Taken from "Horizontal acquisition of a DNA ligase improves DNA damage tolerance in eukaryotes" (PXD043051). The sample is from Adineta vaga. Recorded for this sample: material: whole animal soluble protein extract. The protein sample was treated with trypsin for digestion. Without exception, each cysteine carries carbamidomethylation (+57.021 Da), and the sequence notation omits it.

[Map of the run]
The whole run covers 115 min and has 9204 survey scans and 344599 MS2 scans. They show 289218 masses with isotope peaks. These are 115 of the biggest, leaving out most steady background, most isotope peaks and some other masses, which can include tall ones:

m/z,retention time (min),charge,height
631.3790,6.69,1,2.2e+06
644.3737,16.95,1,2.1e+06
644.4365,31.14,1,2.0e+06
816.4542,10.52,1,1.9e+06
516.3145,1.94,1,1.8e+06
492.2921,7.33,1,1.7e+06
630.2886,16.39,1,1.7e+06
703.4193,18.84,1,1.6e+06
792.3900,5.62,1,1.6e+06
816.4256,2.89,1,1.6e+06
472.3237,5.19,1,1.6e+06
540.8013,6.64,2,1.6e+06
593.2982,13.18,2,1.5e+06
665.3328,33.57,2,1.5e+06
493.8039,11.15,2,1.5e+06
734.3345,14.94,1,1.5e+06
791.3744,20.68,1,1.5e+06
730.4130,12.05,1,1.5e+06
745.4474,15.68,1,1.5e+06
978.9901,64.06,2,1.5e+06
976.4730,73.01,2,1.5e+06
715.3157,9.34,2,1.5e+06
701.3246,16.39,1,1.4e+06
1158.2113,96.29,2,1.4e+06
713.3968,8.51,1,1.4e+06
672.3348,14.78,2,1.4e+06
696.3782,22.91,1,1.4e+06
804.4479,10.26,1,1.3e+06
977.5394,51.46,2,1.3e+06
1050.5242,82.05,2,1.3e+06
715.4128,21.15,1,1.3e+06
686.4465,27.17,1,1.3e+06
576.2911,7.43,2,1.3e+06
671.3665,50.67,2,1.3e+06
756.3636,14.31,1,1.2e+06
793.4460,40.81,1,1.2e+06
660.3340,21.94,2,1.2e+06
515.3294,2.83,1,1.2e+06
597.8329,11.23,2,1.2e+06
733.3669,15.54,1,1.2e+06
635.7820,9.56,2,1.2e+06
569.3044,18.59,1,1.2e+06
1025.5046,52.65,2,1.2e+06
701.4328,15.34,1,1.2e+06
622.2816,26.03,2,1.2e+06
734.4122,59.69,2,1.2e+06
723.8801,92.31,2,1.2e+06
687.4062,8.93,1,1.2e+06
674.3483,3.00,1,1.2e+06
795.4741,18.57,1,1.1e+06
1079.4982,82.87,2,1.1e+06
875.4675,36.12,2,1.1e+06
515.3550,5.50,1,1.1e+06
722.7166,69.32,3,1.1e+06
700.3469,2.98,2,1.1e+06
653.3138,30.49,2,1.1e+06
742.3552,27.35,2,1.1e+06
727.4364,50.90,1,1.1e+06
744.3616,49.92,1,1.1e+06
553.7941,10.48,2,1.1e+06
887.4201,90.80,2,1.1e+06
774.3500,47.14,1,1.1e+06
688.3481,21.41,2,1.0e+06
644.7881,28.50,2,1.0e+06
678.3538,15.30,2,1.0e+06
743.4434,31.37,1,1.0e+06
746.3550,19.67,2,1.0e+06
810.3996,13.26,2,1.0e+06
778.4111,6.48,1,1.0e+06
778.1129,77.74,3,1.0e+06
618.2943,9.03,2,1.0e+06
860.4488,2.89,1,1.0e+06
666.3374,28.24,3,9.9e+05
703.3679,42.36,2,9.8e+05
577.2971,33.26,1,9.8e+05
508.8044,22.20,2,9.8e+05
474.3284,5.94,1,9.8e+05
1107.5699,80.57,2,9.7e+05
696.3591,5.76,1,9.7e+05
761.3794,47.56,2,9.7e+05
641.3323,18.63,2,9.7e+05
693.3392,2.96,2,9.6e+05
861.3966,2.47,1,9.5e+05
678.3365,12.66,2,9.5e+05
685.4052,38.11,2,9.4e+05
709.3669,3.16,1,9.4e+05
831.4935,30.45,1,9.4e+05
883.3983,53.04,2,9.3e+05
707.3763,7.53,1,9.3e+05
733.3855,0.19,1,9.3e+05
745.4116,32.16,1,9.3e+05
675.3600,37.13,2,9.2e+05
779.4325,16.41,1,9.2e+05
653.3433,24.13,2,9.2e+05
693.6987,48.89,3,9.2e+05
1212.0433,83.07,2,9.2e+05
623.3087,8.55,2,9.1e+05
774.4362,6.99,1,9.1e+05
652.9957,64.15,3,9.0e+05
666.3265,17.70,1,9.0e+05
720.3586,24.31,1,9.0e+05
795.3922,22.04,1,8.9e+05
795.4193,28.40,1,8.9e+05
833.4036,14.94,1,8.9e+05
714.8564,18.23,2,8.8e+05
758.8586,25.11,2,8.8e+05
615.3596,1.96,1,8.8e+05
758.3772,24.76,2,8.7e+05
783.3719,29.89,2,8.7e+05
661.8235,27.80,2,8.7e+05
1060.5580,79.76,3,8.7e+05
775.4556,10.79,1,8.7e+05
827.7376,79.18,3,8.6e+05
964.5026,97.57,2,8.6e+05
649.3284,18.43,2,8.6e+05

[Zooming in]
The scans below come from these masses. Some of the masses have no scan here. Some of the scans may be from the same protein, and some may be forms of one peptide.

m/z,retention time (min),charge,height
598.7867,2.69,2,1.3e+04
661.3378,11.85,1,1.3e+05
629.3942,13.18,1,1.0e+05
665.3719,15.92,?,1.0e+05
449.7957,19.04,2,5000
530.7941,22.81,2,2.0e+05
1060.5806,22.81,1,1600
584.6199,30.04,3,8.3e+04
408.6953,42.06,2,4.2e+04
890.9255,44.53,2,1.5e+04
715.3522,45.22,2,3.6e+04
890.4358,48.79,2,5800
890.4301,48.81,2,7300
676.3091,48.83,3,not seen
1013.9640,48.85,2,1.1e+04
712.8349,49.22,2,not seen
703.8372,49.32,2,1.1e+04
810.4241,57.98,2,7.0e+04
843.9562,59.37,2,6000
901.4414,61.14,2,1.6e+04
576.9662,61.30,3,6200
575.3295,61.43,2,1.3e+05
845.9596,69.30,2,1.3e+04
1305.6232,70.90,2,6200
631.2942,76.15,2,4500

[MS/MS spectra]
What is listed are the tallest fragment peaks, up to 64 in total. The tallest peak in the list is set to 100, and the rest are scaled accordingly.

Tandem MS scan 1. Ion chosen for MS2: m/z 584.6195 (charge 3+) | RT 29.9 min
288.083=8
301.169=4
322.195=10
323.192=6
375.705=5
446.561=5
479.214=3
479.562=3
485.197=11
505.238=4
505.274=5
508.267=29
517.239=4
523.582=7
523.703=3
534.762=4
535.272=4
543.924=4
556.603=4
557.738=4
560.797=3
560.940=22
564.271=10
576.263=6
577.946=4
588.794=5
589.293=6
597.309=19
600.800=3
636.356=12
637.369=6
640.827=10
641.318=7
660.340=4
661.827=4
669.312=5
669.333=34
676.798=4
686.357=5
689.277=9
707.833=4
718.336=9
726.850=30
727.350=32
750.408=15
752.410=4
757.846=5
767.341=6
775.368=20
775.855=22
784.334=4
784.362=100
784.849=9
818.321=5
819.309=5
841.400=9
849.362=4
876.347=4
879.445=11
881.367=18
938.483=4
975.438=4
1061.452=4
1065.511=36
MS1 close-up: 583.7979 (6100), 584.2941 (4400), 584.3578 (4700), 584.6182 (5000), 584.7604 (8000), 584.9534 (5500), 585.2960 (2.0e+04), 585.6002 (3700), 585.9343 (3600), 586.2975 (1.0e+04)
Possible sequences:
1) AIDDGSKGEENKWFR, probability 75%
2) anything else, probability 25%
Ions assigned:
  508.267 y3
  636.356 y4
  750.408 y5
  375.705 y5 2+
  879.445 y6
  1065.511 y8
  597.309 y9 2+
  640.827 y10 2+
  669.333 y11 2+
  726.850 y12 2+
  784.362 y13 2+
  560.940 y14 3+
  588.794 y9-NH3 2+
  718.336 y12-NH3 2+
  775.368 y13-H2O 2+
  775.855 y13-NH3 2+
  669.312 b7-H2O
  288.083 int DDG
  589.293 y9-NH3 2+ iso1
  727.350 y12 2+ iso1

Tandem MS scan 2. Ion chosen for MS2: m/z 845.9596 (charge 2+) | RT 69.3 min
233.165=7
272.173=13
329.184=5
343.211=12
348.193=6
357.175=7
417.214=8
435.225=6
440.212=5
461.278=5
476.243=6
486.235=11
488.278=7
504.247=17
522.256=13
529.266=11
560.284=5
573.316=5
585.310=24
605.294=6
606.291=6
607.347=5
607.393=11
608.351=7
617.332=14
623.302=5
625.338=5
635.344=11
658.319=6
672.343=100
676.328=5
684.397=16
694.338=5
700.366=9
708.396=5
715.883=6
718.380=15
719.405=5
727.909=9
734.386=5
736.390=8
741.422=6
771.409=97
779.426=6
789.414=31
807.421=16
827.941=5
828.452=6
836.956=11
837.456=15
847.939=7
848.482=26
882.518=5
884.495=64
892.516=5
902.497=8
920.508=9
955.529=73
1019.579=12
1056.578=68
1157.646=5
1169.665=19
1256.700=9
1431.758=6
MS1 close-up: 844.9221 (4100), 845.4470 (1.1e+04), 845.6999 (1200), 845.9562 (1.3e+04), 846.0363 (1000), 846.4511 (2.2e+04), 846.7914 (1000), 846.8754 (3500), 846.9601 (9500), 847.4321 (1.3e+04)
Possible sequences:
1) LFSSSLTALVSNQAPR, probability 99%
Ions assigned:
  272.173 y2
  343.211 y3
  585.310 y5
  672.343 y6
  771.409 y7
  884.495 y8
  955.529 y9
  1056.578 y10
  1169.665 y11
  1256.700 y12
  715.883 y14 2+
  789.414 y15 2+
  348.193 b3
  435.225 b4
  522.256 b5
  635.344 b6
  736.390 b7
  807.421 b8
  920.508 b9
  1019.579 b10
  417.214 b4-H2O
  504.247 b5-H2O
  617.332 b6-H2O
  718.380 b7-H2O
  902.497 b9-H2O
  233.165 a2
  607.347 a6
  708.396 a7
  779.426 a8
  892.516 a9
  836.956 precursor-H2O 2+
  837.456 precursor-NH3 2+

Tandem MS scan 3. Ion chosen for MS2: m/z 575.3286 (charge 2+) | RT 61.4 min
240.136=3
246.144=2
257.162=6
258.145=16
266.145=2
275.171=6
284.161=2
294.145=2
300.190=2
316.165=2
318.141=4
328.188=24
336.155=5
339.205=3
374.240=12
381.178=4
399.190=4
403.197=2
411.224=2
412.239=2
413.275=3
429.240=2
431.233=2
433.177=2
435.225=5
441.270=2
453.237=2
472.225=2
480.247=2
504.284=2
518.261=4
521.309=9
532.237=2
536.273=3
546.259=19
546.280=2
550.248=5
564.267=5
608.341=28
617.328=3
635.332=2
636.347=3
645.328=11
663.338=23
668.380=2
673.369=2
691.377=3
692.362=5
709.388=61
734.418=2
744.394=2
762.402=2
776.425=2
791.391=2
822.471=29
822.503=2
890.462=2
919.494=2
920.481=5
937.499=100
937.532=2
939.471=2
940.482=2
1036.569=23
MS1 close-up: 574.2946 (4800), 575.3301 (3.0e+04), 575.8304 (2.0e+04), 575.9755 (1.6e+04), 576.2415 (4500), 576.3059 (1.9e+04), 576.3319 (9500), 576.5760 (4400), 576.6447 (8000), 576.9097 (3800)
Possible sequences:
1) IVDITSFVQK, probability 99%
Ions assigned:
  275.171 y2
  374.240 y3
  521.309 y4
  608.341 y5
  709.388 y6
  822.471 y7
  937.499 y8
  1036.569 y9
  328.188 b3
  441.270 b4
  776.425 b7
  257.162 y2-H2O
  258.145 y2-NH3
  504.284 y4-NH3
  691.377 y6-H2O
  692.362 y6-NH3
  919.494 y8-H2O
  920.481 y8-NH3
  300.190 a3
  413.275 a4
  336.155 int TSF
  435.225 int TSFV

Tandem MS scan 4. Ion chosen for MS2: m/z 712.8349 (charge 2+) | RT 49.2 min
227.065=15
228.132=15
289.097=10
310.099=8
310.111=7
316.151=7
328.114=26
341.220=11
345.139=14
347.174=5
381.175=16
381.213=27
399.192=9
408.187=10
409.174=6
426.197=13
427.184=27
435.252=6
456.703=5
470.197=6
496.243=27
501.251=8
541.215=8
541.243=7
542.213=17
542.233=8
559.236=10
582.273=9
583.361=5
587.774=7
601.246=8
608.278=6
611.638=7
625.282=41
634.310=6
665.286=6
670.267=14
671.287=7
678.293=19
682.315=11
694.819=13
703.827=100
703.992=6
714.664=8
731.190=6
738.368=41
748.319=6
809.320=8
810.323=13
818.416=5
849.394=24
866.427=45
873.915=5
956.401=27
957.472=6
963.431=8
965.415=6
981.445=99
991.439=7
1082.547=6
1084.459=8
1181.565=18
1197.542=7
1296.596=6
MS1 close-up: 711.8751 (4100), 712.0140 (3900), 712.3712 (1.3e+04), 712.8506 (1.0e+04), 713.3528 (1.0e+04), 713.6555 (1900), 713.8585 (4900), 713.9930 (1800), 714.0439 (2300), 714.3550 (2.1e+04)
Possible sequences:
1) QDTVDQLEDFSK, probability 99%
Ions assigned:
  381.213 y3
  496.243 y4
  625.282 y5
  738.368 y6
  866.427 y7
  981.445 y8
  1181.565 y10
  1296.596 y11
  345.139 b3
  559.236 b5
  849.394 y7-NH3
  963.431 y8-H2O
  582.273 y10-H2O 2+
  227.065 b2-NH3
  328.114 b3-NH3
  426.197 b4-H2O
  427.184 b4-NH3
  542.213 b5-NH3
  670.267 b6-NH3
  703.827 precursor-H2O 2+
  316.151 int DTV

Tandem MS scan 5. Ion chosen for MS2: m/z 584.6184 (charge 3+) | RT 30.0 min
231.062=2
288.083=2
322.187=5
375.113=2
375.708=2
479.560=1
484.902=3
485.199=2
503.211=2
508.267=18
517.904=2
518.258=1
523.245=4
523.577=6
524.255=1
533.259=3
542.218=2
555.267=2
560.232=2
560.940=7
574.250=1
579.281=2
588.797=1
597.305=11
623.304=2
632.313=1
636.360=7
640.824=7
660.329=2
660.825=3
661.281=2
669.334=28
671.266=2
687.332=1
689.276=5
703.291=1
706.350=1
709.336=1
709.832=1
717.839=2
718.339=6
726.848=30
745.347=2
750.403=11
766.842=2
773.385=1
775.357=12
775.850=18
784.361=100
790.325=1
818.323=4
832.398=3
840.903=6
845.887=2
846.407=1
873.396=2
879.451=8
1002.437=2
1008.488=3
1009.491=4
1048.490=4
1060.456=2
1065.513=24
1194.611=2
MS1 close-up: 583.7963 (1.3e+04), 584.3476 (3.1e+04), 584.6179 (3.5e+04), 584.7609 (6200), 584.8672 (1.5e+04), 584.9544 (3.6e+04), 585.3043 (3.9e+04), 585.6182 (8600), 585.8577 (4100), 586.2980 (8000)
Possible sequences:
1) AIDDGSKGEENKWFR, probability 75%
2) anything else, probability 25%
Ions assigned:
  322.187 y2
  508.267 y3
  636.360 y4
  750.403 y5
  375.708 y5 2+
  879.451 y6
  1008.488 y7
  1065.513 y8
  533.259 y8 2+
  597.305 y9 2+
  640.824 y10 2+
  669.334 y11 2+
  726.848 y12 2+
  484.902 y12 3+
  784.361 y13 2+
  523.245 y13 3+
  840.903 y14 2+
  560.940 y14 3+
  687.332 b7
  873.396 b9
  1002.437 b10
  1048.490 y8-NH3
  524.255 y8-H2O 2+
  588.797 y9-NH3 2+
  632.313 y10-NH3 2+
  660.329 y11-H2O 2+
  660.825 y11-NH3 2+
  717.839 y12-H2O 2+
  718.339 y12-NH3 2+
  775.357 y13-H2O 2+
  775.850 y13-NH3 2+
  832.398 y14-NH3 2+
  231.062 int DD
  288.083 int DDG
  375.113 int DDGS
  523.577 y13 3+ iso1
  1009.491 y7 iso1

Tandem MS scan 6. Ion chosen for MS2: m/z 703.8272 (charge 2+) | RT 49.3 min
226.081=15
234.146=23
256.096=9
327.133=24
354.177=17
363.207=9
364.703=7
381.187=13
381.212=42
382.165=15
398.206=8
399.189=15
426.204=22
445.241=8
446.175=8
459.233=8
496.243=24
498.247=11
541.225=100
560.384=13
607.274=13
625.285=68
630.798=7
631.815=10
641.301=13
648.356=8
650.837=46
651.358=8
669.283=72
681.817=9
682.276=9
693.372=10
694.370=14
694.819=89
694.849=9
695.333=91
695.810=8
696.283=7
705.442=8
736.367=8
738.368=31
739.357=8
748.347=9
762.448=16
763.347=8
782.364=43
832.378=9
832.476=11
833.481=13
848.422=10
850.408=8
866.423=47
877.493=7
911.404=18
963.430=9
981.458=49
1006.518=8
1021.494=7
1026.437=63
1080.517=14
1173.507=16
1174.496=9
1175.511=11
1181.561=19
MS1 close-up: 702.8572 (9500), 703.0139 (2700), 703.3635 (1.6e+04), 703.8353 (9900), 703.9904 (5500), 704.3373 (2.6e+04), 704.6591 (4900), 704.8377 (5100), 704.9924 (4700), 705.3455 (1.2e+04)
Relative to scan 4, the neutral mass is about 18.02 Da lighter. Recurring here: scan 4's y3, y4, y5, y6, y7, y8 and y10. Moved by the same mass: scan 4's b5 to 541.225.
Possible sequences:
1) QD[Dehydrated]TVDQLEDFSK, probability 75%
2) QDT[Dehydrated]VDQLEDFSK, probability 15%
Ions assigned (top candidate):
  234.146 y2
  381.212 y3
  496.243 y4
  625.285 y5
  738.368 y6
  866.423 y7
  981.458 y8
  1080.517 y9
  1181.561 y10
  226.081 b2
  327.133 b3
  426.204 b4
  541.225 b5
  669.283 b6
  782.364 b7
  911.404 b8
  1026.437 b9
  1173.507 b10
  363.207 y3-H2O
  607.274 y5-H2O
  848.422 y7-H2O
  963.430 y8-H2O
  630.798 y11-H2O 2+
  398.206 a4
  694.819 precursor-H2O 2+

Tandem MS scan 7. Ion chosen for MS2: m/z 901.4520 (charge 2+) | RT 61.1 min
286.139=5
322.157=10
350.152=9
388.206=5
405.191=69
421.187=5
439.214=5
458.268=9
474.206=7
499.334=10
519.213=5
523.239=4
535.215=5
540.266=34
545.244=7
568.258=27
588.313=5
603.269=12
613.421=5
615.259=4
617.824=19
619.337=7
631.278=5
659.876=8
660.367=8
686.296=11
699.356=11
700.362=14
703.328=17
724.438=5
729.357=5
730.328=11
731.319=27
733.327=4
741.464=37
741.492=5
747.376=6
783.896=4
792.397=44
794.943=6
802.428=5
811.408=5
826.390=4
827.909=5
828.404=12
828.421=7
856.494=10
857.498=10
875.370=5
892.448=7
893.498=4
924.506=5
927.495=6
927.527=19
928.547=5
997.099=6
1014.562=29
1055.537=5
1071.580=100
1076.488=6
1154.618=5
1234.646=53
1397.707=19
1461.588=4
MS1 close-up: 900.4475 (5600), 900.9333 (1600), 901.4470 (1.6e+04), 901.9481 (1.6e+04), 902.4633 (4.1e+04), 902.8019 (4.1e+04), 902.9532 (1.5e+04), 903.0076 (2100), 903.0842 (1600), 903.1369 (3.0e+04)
Possible sequences:
1) FAWYYGSADELRPVK, probability 99%
Ions assigned:
  499.334 y4
  741.464 y6
  856.494 y7
  927.527 y8
  1014.562 y9
  1071.580 y10
  1234.646 y11
  617.824 y11 2+
  1397.707 y12
  699.356 y12 2+
  792.397 y13 2+
  827.909 y14 2+
  405.191 b3
  568.258 b4
  731.319 b5
  875.370 b7
  730.328 b12 2+
  828.404 b14 2+
  724.438 y6-NH3
  783.896 y13-NH3 2+
  703.328 a5
  892.448 precursor-H2O 2+
  322.157 int WY-CO
  350.152 int WY
  421.187 int AWY
  857.498 y7 iso1

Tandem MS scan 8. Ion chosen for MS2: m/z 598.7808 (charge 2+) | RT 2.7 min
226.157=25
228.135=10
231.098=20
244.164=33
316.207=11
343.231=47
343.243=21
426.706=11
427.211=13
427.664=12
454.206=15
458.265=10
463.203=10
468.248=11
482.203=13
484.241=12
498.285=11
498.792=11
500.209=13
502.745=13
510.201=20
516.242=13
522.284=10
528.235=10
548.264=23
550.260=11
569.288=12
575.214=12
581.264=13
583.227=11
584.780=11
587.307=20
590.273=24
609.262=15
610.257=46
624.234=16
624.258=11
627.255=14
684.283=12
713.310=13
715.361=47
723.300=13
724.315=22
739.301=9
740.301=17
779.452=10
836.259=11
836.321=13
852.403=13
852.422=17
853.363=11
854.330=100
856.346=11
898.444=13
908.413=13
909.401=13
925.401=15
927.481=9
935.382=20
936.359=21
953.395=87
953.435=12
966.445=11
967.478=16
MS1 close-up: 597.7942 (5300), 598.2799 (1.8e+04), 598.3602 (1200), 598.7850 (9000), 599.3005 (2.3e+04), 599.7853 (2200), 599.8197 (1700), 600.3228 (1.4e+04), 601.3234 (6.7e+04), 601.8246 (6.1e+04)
Possible sequences:
1) TENHQEDVPK, probability 99%
Ions assigned:
  244.164 y2
  343.231 y3
  458.265 y4
  587.307 y5
  715.361 y6
  852.422 y7
  426.706 y7 2+
  966.445 y8
  548.264 y9 2+
  231.098 b2
  482.203 b4
  610.257 b5
  739.301 b6
  854.330 b7
  427.664 b7 2+
  953.395 b8
  226.157 y2-H2O
  569.288 y5-H2O
  836.321 b7-H2O
  935.382 b8-H2O
  936.359 b8-NH3
  454.206 a4
  925.401 a8
  590.273 precursor-NH3 2+

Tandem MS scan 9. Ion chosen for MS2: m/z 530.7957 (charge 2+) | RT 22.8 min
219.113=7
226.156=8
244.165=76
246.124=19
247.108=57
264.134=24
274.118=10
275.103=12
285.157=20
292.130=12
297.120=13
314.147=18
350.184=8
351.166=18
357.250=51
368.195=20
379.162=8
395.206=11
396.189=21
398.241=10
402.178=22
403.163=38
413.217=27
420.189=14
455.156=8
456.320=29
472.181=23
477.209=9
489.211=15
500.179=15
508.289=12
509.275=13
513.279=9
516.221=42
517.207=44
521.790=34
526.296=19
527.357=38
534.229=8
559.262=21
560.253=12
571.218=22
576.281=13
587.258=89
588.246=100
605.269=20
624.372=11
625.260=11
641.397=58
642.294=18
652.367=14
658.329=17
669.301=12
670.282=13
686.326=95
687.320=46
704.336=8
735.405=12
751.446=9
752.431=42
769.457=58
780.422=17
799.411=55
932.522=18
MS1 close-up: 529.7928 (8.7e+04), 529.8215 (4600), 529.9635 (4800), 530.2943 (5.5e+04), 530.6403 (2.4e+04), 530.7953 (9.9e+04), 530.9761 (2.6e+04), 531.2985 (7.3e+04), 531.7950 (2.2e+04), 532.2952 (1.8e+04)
Possible sequences:
1) QYQNAVLPK, probability 99%
Ions assigned:
  244.165 y2
  357.250 y3
  456.320 y4
  527.357 y5
  641.397 y6
  769.457 y7
  932.522 y8
  292.130 b2
  420.189 b3
  534.229 b4
  605.269 b5
  704.336 b6
  226.156 y2-H2O
  624.372 y6-NH3
  752.431 y7-NH3
  274.118 b2-H2O
  275.103 b2-NH3
  402.178 b3-H2O
  403.163 b3-NH3
  516.221 b4-H2O
  517.207 b4-NH3
  587.258 b5-H2O
  588.246 b5-NH3
  686.326 b6-H2O
  799.411 b7-H2O
  264.134 a2
  521.790 precursor-H2O 2+
  285.157 int NAV
  314.147 int QNA
  398.241 int NAVL
  413.217 int QNAV
  477.209 int YQNA

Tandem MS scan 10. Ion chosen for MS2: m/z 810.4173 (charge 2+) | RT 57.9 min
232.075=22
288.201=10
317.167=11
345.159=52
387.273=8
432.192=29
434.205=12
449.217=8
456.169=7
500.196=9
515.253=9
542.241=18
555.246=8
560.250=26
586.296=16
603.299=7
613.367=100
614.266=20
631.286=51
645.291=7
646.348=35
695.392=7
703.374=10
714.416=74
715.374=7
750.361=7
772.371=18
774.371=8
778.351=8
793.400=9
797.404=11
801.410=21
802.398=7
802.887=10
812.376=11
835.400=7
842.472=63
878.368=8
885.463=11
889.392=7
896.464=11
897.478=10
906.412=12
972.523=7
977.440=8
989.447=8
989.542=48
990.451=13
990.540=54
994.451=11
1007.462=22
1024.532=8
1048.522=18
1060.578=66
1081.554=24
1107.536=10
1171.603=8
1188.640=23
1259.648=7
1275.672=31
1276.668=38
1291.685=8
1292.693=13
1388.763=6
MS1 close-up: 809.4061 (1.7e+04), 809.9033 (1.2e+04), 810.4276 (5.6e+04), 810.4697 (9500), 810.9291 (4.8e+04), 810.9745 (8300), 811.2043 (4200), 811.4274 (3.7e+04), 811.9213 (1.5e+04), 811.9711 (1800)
Possible sequences:
1) CAISQAFQTPEVIR, probability 99%
Ions assigned:
  288.201 y2
  387.273 y3
  613.367 y5
  714.416 y6
  842.472 y7
  989.542 y8
  1060.578 y9
  1188.640 y10
  1275.672 y11
  1388.763 y12
  232.075 b2
  345.159 b3
  432.192 b4
  560.250 b5
  631.286 b6
  778.351 b7
  906.412 b8
  1007.462 b9
  972.523 y8-NH3
  1171.603 y10-NH3
  542.241 b5-H2O
  614.266 b6-NH3
  889.392 b8-NH3
  989.447 b9-H2O
  317.167 a3
  750.361 a7
  801.410 precursor-H2O 2+
  434.205 int SQAF
  990.540 y8 iso1
  1276.668 y11 iso1
Looks chimeric with: ADEGTVYLWPNEAR, charge 2, m/z 810.89; its peaks: y5 586.296, y6 772.371, y7 885.463, y8 1048.522

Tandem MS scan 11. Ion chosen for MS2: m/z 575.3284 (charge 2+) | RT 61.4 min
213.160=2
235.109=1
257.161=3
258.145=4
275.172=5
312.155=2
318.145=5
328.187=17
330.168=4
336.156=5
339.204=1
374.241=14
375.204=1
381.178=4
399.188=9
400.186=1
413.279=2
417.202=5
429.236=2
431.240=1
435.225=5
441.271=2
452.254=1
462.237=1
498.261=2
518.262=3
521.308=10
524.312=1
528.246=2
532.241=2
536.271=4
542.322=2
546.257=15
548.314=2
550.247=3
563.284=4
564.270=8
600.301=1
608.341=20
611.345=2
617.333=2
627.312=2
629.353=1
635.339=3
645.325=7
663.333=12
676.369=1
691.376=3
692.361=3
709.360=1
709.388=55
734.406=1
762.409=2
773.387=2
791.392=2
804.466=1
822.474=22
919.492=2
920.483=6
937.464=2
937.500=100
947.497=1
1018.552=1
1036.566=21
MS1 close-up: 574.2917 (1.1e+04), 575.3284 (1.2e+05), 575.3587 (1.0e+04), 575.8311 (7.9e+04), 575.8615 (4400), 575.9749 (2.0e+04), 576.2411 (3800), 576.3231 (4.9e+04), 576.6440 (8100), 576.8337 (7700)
The same precursor as scan 3 and at about the same time. The peaks in common include scan 3's y2, y3, y4, y5, y6, y7, y8 and y9.
Possible sequences:
1) IVDITSFVQK, probability 99%
Ions assigned:
  275.172 y2
  374.241 y3
  521.308 y4
  608.341 y5
  709.388 y6
  822.474 y7
  937.500 y8
  1036.566 y9
  213.160 b2
  328.187 b3
  441.271 b4
  542.322 b5
  629.353 b6
  257.161 y2-H2O
  258.145 y2-NH3
  691.376 y6-H2O
  692.361 y6-NH3
  804.466 y7-H2O
  919.492 y8-H2O
  920.483 y8-NH3
  1018.552 y9-H2O
  524.312 b5-H2O
  611.345 b6-H2O
  413.279 a4
  235.109 int SF
  312.155 int DIT-H2O
  318.145 int TSF-H2O
  330.168 int DIT
  336.156 int TSF
  375.204 int FVQ
  429.236 int VDIT
  435.225 int TSFV
  462.237 int SFVQ

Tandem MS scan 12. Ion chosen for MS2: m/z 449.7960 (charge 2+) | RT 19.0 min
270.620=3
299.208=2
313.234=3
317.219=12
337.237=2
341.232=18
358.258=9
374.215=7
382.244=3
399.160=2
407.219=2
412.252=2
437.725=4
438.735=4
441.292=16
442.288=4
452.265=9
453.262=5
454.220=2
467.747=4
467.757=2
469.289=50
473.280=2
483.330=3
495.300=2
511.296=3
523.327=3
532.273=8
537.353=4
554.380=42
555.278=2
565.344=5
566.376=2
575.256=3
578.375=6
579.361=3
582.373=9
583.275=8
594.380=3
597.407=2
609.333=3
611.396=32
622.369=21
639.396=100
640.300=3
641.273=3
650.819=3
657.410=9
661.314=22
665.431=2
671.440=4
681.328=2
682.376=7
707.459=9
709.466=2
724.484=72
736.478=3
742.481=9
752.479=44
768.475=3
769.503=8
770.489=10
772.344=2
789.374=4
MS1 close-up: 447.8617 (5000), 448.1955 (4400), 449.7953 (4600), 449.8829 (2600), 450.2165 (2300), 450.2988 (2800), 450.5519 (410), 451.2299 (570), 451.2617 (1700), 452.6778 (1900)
Possible sequences:
1) RAIQLGLK, probability 99%
Ions assigned:
  317.219 y3
  671.440 y6
  742.481 y7
  341.232 b3
  469.289 b4
  582.373 b5
  639.396 b6
  752.479 b7
  299.208 y3-H2O
  452.265 b4-NH3
  565.344 b5-NH3
  622.369 b6-NH3
  313.234 a3
  441.292 a4
  554.380 a5
  611.396 a6
  724.484 a7

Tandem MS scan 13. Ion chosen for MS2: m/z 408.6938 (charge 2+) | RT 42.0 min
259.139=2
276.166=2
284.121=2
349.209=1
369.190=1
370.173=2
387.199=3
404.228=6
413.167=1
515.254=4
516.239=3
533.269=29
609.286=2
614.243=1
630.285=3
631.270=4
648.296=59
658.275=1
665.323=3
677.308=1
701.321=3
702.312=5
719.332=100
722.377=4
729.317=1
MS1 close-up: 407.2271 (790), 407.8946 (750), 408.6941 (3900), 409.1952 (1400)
Possible sequences:
1) PADEQTR, probability 99%
Ions assigned:
  276.166 y2
  404.228 y3
  533.269 y4
  648.296 y5
  719.332 y6
  413.167 b4
  259.139 y2-NH3
  387.199 y3-NH3
  515.254 y4-H2O
  516.239 y4-NH3
  630.285 y5-H2O
  631.270 y5-NH3
  701.321 y6-H2O
  702.312 y6-NH3

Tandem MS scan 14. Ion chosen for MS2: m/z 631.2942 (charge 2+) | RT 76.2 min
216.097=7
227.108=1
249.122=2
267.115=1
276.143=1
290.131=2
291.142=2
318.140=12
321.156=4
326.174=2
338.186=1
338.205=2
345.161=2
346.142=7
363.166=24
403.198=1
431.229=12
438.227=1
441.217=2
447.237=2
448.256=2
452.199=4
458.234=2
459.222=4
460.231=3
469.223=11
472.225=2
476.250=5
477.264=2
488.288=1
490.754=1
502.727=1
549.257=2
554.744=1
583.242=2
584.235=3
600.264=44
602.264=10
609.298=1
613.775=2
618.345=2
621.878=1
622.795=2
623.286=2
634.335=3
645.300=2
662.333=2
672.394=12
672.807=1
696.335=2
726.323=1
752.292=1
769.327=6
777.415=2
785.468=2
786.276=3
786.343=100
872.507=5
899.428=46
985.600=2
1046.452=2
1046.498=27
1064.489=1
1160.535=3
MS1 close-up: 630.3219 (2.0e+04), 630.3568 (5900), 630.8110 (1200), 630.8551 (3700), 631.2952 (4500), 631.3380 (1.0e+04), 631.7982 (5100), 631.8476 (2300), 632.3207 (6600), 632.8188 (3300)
Possible sequences:
1) TNFLWMMYR, probability 99%
Ions assigned:
  338.186 y2
  469.223 y3
  600.264 y4
  786.343 y5
  899.428 y6
  1046.498 y7
  1160.535 y8
  216.097 b2
  363.166 b3
  476.250 b4
  662.333 b5
  321.156 y2-NH3
  452.199 y3-NH3
  583.242 y4-NH3
  346.142 b3-NH3
  458.234 b4-H2O
  459.222 b4-NH3
  645.300 b5-NH3
  448.256 a4
  634.335 a5
  447.237 int FLW

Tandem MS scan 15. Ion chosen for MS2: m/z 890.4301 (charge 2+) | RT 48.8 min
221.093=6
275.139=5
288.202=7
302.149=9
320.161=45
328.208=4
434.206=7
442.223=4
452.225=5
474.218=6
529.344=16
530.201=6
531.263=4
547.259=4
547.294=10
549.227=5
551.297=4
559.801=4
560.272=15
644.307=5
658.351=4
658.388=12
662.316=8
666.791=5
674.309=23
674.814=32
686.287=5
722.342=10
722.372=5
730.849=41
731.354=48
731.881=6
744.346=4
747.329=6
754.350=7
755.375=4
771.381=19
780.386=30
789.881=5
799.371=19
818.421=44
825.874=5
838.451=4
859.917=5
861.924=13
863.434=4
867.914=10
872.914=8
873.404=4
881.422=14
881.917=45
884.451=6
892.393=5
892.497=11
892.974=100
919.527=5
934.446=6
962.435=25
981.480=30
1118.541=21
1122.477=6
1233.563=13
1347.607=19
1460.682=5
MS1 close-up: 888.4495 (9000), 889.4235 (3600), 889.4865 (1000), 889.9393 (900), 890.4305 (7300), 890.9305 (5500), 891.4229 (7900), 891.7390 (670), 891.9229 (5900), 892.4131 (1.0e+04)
Possible sequences:
1) GYVLNDHYCEQIIR, probability 99%
Ions assigned:
  288.202 y2
  529.344 y4
  658.388 y5
  818.421 y6
  981.480 y7
  1118.541 y8
  1233.563 y9
  1347.607 y10
  674.309 y10 2+
  1460.682 y11
  730.849 y11 2+
  780.386 y12 2+
  861.924 y13 2+
  221.093 b2
  320.161 b3
  547.294 b5
  662.316 b6
  799.371 b7
  962.435 b8
  1122.477 b9
  722.342 y11-NH3 2+
  771.381 y12-H2O 2+
  302.149 b3-H2O
  644.307 b6-H2O
  934.446 a8
  881.422 precursor-H2O 2+
  881.917 precursor-NH3 2+
  530.201 int NDHY
  674.814 y10 2+ iso1
  731.354 y11 2+ iso1

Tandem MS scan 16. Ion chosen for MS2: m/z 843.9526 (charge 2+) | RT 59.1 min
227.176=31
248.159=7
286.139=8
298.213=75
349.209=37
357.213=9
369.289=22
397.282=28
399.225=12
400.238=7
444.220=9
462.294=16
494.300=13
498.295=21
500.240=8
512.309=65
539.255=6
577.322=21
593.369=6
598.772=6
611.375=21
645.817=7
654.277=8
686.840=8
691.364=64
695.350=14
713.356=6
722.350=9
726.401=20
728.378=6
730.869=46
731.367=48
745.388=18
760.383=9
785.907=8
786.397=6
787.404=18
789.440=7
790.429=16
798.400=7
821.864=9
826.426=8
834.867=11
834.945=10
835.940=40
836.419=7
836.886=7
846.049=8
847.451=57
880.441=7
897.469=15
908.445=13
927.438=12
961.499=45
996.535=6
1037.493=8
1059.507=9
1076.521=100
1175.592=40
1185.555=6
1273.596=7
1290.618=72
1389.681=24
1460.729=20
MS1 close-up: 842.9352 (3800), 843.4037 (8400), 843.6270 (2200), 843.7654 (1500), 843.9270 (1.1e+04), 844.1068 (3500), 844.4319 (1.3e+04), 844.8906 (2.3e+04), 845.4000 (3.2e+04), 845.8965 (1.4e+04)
Possible sequences:
1) ILAVDVDNGVNDITTK, probability 99%
Ions assigned:
  248.159 y2
  349.209 y3
  462.294 y4
  577.322 y5
  691.364 y6
  790.429 y7
  847.451 y8
  961.499 y9
  1076.521 y10
  1175.592 y11
  1290.618 y12
  645.817 y12 2+
  1389.681 y13
  695.350 y13 2+
  1460.729 y14
  730.869 y14 2+
  787.404 y15 2+
  227.176 b2
  298.213 b3
  397.282 b4
  512.309 b5
  611.375 b6
  726.401 b7
  897.469 b9
  996.535 b10
  1059.507 y10-NH3
  1273.596 y12-NH3
  686.840 y13-NH3 2+
  722.350 y14-NH3 2+
  494.300 b5-H2O
  593.369 b6-H2O
  880.441 b9-NH3
  369.289 a4
  834.945 precursor-H2O 2+
  286.139 int AVD
  399.225 int LAVD
  731.367 y14 2+ iso1

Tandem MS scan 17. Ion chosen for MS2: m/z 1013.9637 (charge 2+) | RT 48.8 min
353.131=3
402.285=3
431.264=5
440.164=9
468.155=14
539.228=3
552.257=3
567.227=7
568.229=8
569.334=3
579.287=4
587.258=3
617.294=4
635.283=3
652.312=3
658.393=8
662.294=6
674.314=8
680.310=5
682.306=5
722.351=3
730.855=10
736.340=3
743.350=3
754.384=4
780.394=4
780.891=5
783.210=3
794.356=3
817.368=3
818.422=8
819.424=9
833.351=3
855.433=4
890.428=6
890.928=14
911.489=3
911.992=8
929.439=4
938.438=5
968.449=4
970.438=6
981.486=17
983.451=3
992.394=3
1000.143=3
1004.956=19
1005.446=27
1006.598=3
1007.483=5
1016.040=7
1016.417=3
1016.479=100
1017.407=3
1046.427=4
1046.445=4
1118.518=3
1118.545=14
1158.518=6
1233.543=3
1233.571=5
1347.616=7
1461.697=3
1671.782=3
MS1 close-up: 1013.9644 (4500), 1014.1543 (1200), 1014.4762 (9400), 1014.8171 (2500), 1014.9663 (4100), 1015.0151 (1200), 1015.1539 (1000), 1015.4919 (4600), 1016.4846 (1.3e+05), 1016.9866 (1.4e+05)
Against scan 15, the neutral mass is about 247.07 Da heavier. Recurring here: that scan's y6, y7, y8, y9, y10, y10 2+, y11 2+ and y12 2+. Shifted by that mass: that scan's b2 to 468.155 (b4 here), b3 to 567.227 (b5 here), b5 to 794.356 (b7 here), b7 to 1046.445 (b9 here).
Possible sequences:
1) SCGYVLNDHYCEQIIR, probability 99%
Ions assigned:
  658.393 y5
  818.422 y6
  981.486 y7
  1118.545 y8
  1233.571 y9
  617.294 y9 2+
  1347.616 y10
  674.314 y10 2+
  730.855 y11 2+
  780.394 y12 2+
  890.428 y14 2+
  970.438 y15 2+
  468.155 b4
  567.227 b5
  680.310 b6
  794.356 b7
  1046.445 b9
  722.351 y11-NH3 2+
  662.294 b6-H2O
  440.164 a4
  539.228 a5
  652.312 a6
  1004.956 precursor-H2O 2+
  1005.446 precursor-NH3 2+
  780.891 y12 2+ iso1
  819.424 y6 iso1

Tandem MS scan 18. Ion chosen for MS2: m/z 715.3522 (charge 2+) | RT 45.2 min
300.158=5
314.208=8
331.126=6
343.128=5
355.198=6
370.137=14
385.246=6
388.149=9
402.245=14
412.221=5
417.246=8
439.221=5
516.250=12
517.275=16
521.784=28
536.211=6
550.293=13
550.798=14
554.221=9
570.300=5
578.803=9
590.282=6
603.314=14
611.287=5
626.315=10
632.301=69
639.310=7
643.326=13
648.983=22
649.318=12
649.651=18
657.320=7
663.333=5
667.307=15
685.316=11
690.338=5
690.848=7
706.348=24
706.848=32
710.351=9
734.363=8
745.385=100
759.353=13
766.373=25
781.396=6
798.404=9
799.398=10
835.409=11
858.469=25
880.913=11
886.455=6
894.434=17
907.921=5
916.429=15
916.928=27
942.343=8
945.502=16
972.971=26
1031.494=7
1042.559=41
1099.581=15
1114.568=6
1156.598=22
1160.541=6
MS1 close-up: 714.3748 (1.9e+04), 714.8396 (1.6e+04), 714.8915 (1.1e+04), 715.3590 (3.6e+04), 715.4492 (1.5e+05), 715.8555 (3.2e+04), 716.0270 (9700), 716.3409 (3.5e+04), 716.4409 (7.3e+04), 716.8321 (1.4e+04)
Possible sequences:
1) SGEGGPSLLDDVQR, probability 99%
Ions assigned:
  402.245 y3
  517.275 y4
  632.301 y5
  745.385 y6
  858.469 y7
  945.502 y8
  1042.559 y9
  521.784 y9 2+
  1099.581 y10
  550.293 y10 2+
  1156.598 y11
  578.803 y11 2+
  643.326 y12 2+
  331.126 b4
  388.149 b5
  685.316 b8
  798.404 b9
  370.137 b5-H2O
  554.221 b7-H2O
  667.307 b8-H2O
  657.320 a8
  706.348 precursor-H2O 2+
  706.848 precursor-NH3 2+
  314.208 int SLL
  355.198 int GPSL
  550.798 y10 2+ iso1

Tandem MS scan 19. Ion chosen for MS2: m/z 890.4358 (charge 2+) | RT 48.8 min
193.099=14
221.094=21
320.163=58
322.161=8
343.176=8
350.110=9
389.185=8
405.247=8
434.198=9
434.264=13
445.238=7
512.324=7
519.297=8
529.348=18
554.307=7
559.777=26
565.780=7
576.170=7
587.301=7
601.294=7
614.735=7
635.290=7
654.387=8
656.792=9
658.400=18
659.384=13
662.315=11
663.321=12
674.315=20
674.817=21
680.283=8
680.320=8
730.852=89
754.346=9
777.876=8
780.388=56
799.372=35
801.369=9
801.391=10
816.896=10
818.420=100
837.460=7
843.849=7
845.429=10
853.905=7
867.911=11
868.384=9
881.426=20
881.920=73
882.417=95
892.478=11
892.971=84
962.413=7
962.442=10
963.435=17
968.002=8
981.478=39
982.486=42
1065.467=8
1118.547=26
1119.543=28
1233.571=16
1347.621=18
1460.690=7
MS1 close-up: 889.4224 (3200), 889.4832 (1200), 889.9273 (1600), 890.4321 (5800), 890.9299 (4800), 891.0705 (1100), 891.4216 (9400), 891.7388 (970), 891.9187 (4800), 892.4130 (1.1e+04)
The same precursor as scan 15 and at about the same time. The peaks in common include scan 15's y7, y8, y9, y10, y10 2+, y11, y11 2+ and y12 2+.
Possible sequences:
1) GYVLNDHYCEQIIR, probability 99%
Ions assigned:
  529.348 y4
  658.400 y5
  818.420 y6
  981.478 y7
  1118.547 y8
  559.777 y8 2+
  1233.571 y9
  1347.621 y10
  674.315 y10 2+
  1460.690 y11
  730.852 y11 2+
  780.388 y12 2+
  221.094 b2
  320.163 b3
  662.315 b6
  799.372 b7
  962.442 b8
  512.324 y4-NH3
  801.391 y6-NH3
  193.099 a2
  881.426 precursor-H2O 2+
  881.920 precursor-NH3 2+
  674.817 y10 2+ iso1
  882.417 precursor-NH3 2+ iso1
  982.486 y7 iso1
  1119.543 y8 iso1

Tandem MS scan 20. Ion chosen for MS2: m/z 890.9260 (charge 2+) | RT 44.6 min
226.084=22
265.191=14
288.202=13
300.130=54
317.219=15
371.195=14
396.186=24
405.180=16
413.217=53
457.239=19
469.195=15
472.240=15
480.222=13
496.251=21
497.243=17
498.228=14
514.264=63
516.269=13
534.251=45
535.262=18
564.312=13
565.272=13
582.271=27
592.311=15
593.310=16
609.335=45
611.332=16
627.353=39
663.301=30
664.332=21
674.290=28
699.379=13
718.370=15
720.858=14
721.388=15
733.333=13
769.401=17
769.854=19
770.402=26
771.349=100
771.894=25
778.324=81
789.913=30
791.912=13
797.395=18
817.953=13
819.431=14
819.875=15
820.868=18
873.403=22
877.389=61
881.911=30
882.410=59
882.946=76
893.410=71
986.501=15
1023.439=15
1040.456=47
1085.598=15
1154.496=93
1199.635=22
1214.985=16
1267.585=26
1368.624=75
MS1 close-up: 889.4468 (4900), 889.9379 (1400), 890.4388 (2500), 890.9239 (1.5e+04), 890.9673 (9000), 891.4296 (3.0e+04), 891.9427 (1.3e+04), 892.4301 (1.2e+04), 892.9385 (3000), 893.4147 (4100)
Possible sequences:
1) GNQLTINYVDETDNGK, probability 99%
Ions assigned:
  534.251 y5
  663.301 y6
  778.324 y7
  877.389 y8
  1040.456 y9
  1154.496 y10
  1267.585 y11
  1368.624 y12
  300.130 b3
  413.217 b4
  514.264 b5
  627.353 b6
  1023.439 y9-NH3
  396.186 b4-NH3
  496.251 b5-H2O
  497.243 b5-NH3
  609.335 b6-H2O
  986.501 b9-NH3
  881.911 precursor-H2O 2+
  882.410 precursor-NH3 2+
  457.239 int NQLT

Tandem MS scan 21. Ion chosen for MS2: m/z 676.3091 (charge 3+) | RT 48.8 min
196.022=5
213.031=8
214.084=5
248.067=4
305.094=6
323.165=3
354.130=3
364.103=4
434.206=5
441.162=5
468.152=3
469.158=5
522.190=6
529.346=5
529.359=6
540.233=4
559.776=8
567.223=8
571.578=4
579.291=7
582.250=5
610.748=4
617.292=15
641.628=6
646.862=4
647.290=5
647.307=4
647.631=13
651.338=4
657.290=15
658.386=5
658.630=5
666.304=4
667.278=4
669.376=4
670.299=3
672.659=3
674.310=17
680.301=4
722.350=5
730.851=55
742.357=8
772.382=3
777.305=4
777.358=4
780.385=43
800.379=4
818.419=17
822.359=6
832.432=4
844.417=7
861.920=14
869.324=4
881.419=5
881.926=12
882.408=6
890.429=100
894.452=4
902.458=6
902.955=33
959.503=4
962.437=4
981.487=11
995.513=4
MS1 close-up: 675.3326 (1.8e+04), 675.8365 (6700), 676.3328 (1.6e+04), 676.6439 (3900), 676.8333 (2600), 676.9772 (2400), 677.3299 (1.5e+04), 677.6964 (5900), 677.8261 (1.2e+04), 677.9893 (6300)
Same neutral mass as scan 17, in a different charge state and at about the same time. Shared peaks include scan 17's y5, y6, y7, y9 2+, y10 2+, y11 2+, y12 2+ and y14 2+.
Possible sequences:
1) SCGYVLNDHYCEQIIR, probability 99%
Ions assigned:
  529.346 y4
  658.386 y5
  818.419 y6
  981.487 y7
  559.776 y8 2+
  617.292 y9 2+
  674.310 y10 2+
  730.851 y11 2+
  780.385 y12 2+
  861.920 y13 2+
  890.429 y14 2+
  248.067 b2
  305.094 b3
  468.152 b4
  567.223 b5
  680.301 b6
  722.350 y11-NH3 2+
  881.419 y14-H2O 2+
  881.926 y14-NH3 2+
  670.299 precursor-H2O 3+

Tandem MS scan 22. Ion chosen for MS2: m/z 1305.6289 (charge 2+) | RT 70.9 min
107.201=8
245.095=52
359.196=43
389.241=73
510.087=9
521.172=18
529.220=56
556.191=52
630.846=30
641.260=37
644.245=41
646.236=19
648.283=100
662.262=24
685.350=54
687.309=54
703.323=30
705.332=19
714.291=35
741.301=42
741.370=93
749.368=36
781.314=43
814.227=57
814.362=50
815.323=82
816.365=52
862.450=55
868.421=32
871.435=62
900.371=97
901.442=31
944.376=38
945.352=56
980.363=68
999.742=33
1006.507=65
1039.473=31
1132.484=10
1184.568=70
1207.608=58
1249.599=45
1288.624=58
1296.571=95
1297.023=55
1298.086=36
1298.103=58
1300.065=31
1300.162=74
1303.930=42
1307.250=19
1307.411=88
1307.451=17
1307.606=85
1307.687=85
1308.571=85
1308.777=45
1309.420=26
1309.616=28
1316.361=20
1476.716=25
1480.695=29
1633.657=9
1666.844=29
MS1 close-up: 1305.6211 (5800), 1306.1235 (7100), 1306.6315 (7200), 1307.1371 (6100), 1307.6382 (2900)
Possible sequences: no confident match

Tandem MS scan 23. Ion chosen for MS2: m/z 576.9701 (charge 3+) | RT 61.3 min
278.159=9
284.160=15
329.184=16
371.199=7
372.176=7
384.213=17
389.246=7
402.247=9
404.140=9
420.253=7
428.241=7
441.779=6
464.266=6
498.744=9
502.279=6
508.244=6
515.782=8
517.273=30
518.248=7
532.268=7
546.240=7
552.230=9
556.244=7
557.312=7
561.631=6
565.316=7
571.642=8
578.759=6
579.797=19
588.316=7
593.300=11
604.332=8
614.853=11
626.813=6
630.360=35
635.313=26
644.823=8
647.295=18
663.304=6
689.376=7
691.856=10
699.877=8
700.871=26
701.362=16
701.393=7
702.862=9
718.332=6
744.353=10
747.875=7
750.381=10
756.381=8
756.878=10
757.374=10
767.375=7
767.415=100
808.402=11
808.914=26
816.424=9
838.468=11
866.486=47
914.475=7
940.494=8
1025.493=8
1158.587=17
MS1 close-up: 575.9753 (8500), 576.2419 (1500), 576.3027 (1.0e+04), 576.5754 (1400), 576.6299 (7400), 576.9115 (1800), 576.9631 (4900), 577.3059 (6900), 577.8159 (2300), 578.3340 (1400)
Possible sequences: none found

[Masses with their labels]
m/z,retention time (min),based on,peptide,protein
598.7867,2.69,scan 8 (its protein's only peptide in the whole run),TENHQEDVPK,Uncharacterized protein (A0A813T9G1) (rests on one peptide)
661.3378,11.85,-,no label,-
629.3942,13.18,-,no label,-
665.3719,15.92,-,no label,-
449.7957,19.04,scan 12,RAIQLGLK,DUF4291 domain-containing protein (A0A814N152)
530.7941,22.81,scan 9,QYQNAVLPK,DUF4291 domain-containing protein (A0A814N152)
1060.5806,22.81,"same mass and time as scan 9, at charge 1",QYQNAVLPK,DUF4291 domain-containing protein (A0A814N152)
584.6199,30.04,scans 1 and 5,AIDDGSKGEENKWFR (uncertain),-
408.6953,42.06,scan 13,PADEQTR,DUF4291 domain-containing protein (A0A814N152)
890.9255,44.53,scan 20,GNQLTINYVDETDNGK,Uncharacterized protein (A0A813R4Q6)
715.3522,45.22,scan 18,SGEGGPSLLDDVQR,Beta-catenin-interacting ICAT domain-containing protein (A0A814GXK3)
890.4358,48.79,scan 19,GYVLNDHYCEQIIR,2'-phosphotransferase (A0A818VZR8)
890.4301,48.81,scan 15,GYVLNDHYCEQIIR,2'-phosphotransferase (A0A818VZR8)
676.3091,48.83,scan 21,SCGYVLNDHYCEQIIR,2'-phosphotransferase (A0A818VZR8)
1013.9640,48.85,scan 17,SCGYVLNDHYCEQIIR,2'-phosphotransferase (A0A818VZR8)
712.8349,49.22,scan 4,QDTVDQLEDFSK,a variant or close relative of Beta-catenin-interacting ICAT domain-containing protein (A0A814GXK3)
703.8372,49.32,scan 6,QD[Dehydrated]TVDQLEDFSK (site uncertain),a variant or close relative of Beta-catenin-interacting ICAT domain-containing protein (A0A814GXK3)
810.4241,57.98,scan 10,CAISQAFQTPEVIR,Beta-catenin-interacting ICAT domain-containing protein (A0A814GXK3)
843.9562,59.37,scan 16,ILAVDVDNGVNDITTK,a variant or close relative of Uncharacterized protein (A0A813R4Q6)
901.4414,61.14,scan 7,FAWYYGSADELRPVK,Uncharacterized protein (A0A813R4Q6)
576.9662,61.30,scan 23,no label,-
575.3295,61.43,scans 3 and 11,IVDITSFVQK,DUF4291 domain-containing protein (A0A814N152)
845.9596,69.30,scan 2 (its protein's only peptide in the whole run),LFSSSLTALVSNQAPR,Uncharacterized protein (A0A815IP30) (rests on one peptide)
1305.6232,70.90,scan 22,no label,-
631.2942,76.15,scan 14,TNFLWMMYR,DUF4291 domain-containing protein (A0A814N152)

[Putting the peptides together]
- Scans 3, 9, 11, 12, 13 and 14: 5 peptides of DUF4291 domain-containing protein (EDS130_LOCUS19200, A0A814N152, Adineta ricciae). These scans cover residues 78-86, 159-166, 180-198 and 214-220 of its 234 residues.
- Scans 4, 6, 10 and 18: 3 peptides of Beta-catenin-interacting ICAT domain-containing protein (EDS130_LOCUS11023, A0A814GXK3, Adineta ricciae) or of its close relatives.
- Scans 7, 16 and 20: 3 peptides of Uncharacterized protein (EDS130_LOCUS3578, A0A813R4Q6, Adineta ricciae) or of its close relatives.
- Scans 15, 17, 19 and 21: 2 peptides of 2'-phosphotransferase (JYZ213_LOCUS8108, A0A818VZR8, Adineta steineri). These scans cover residues 207-222 of its 338 residues.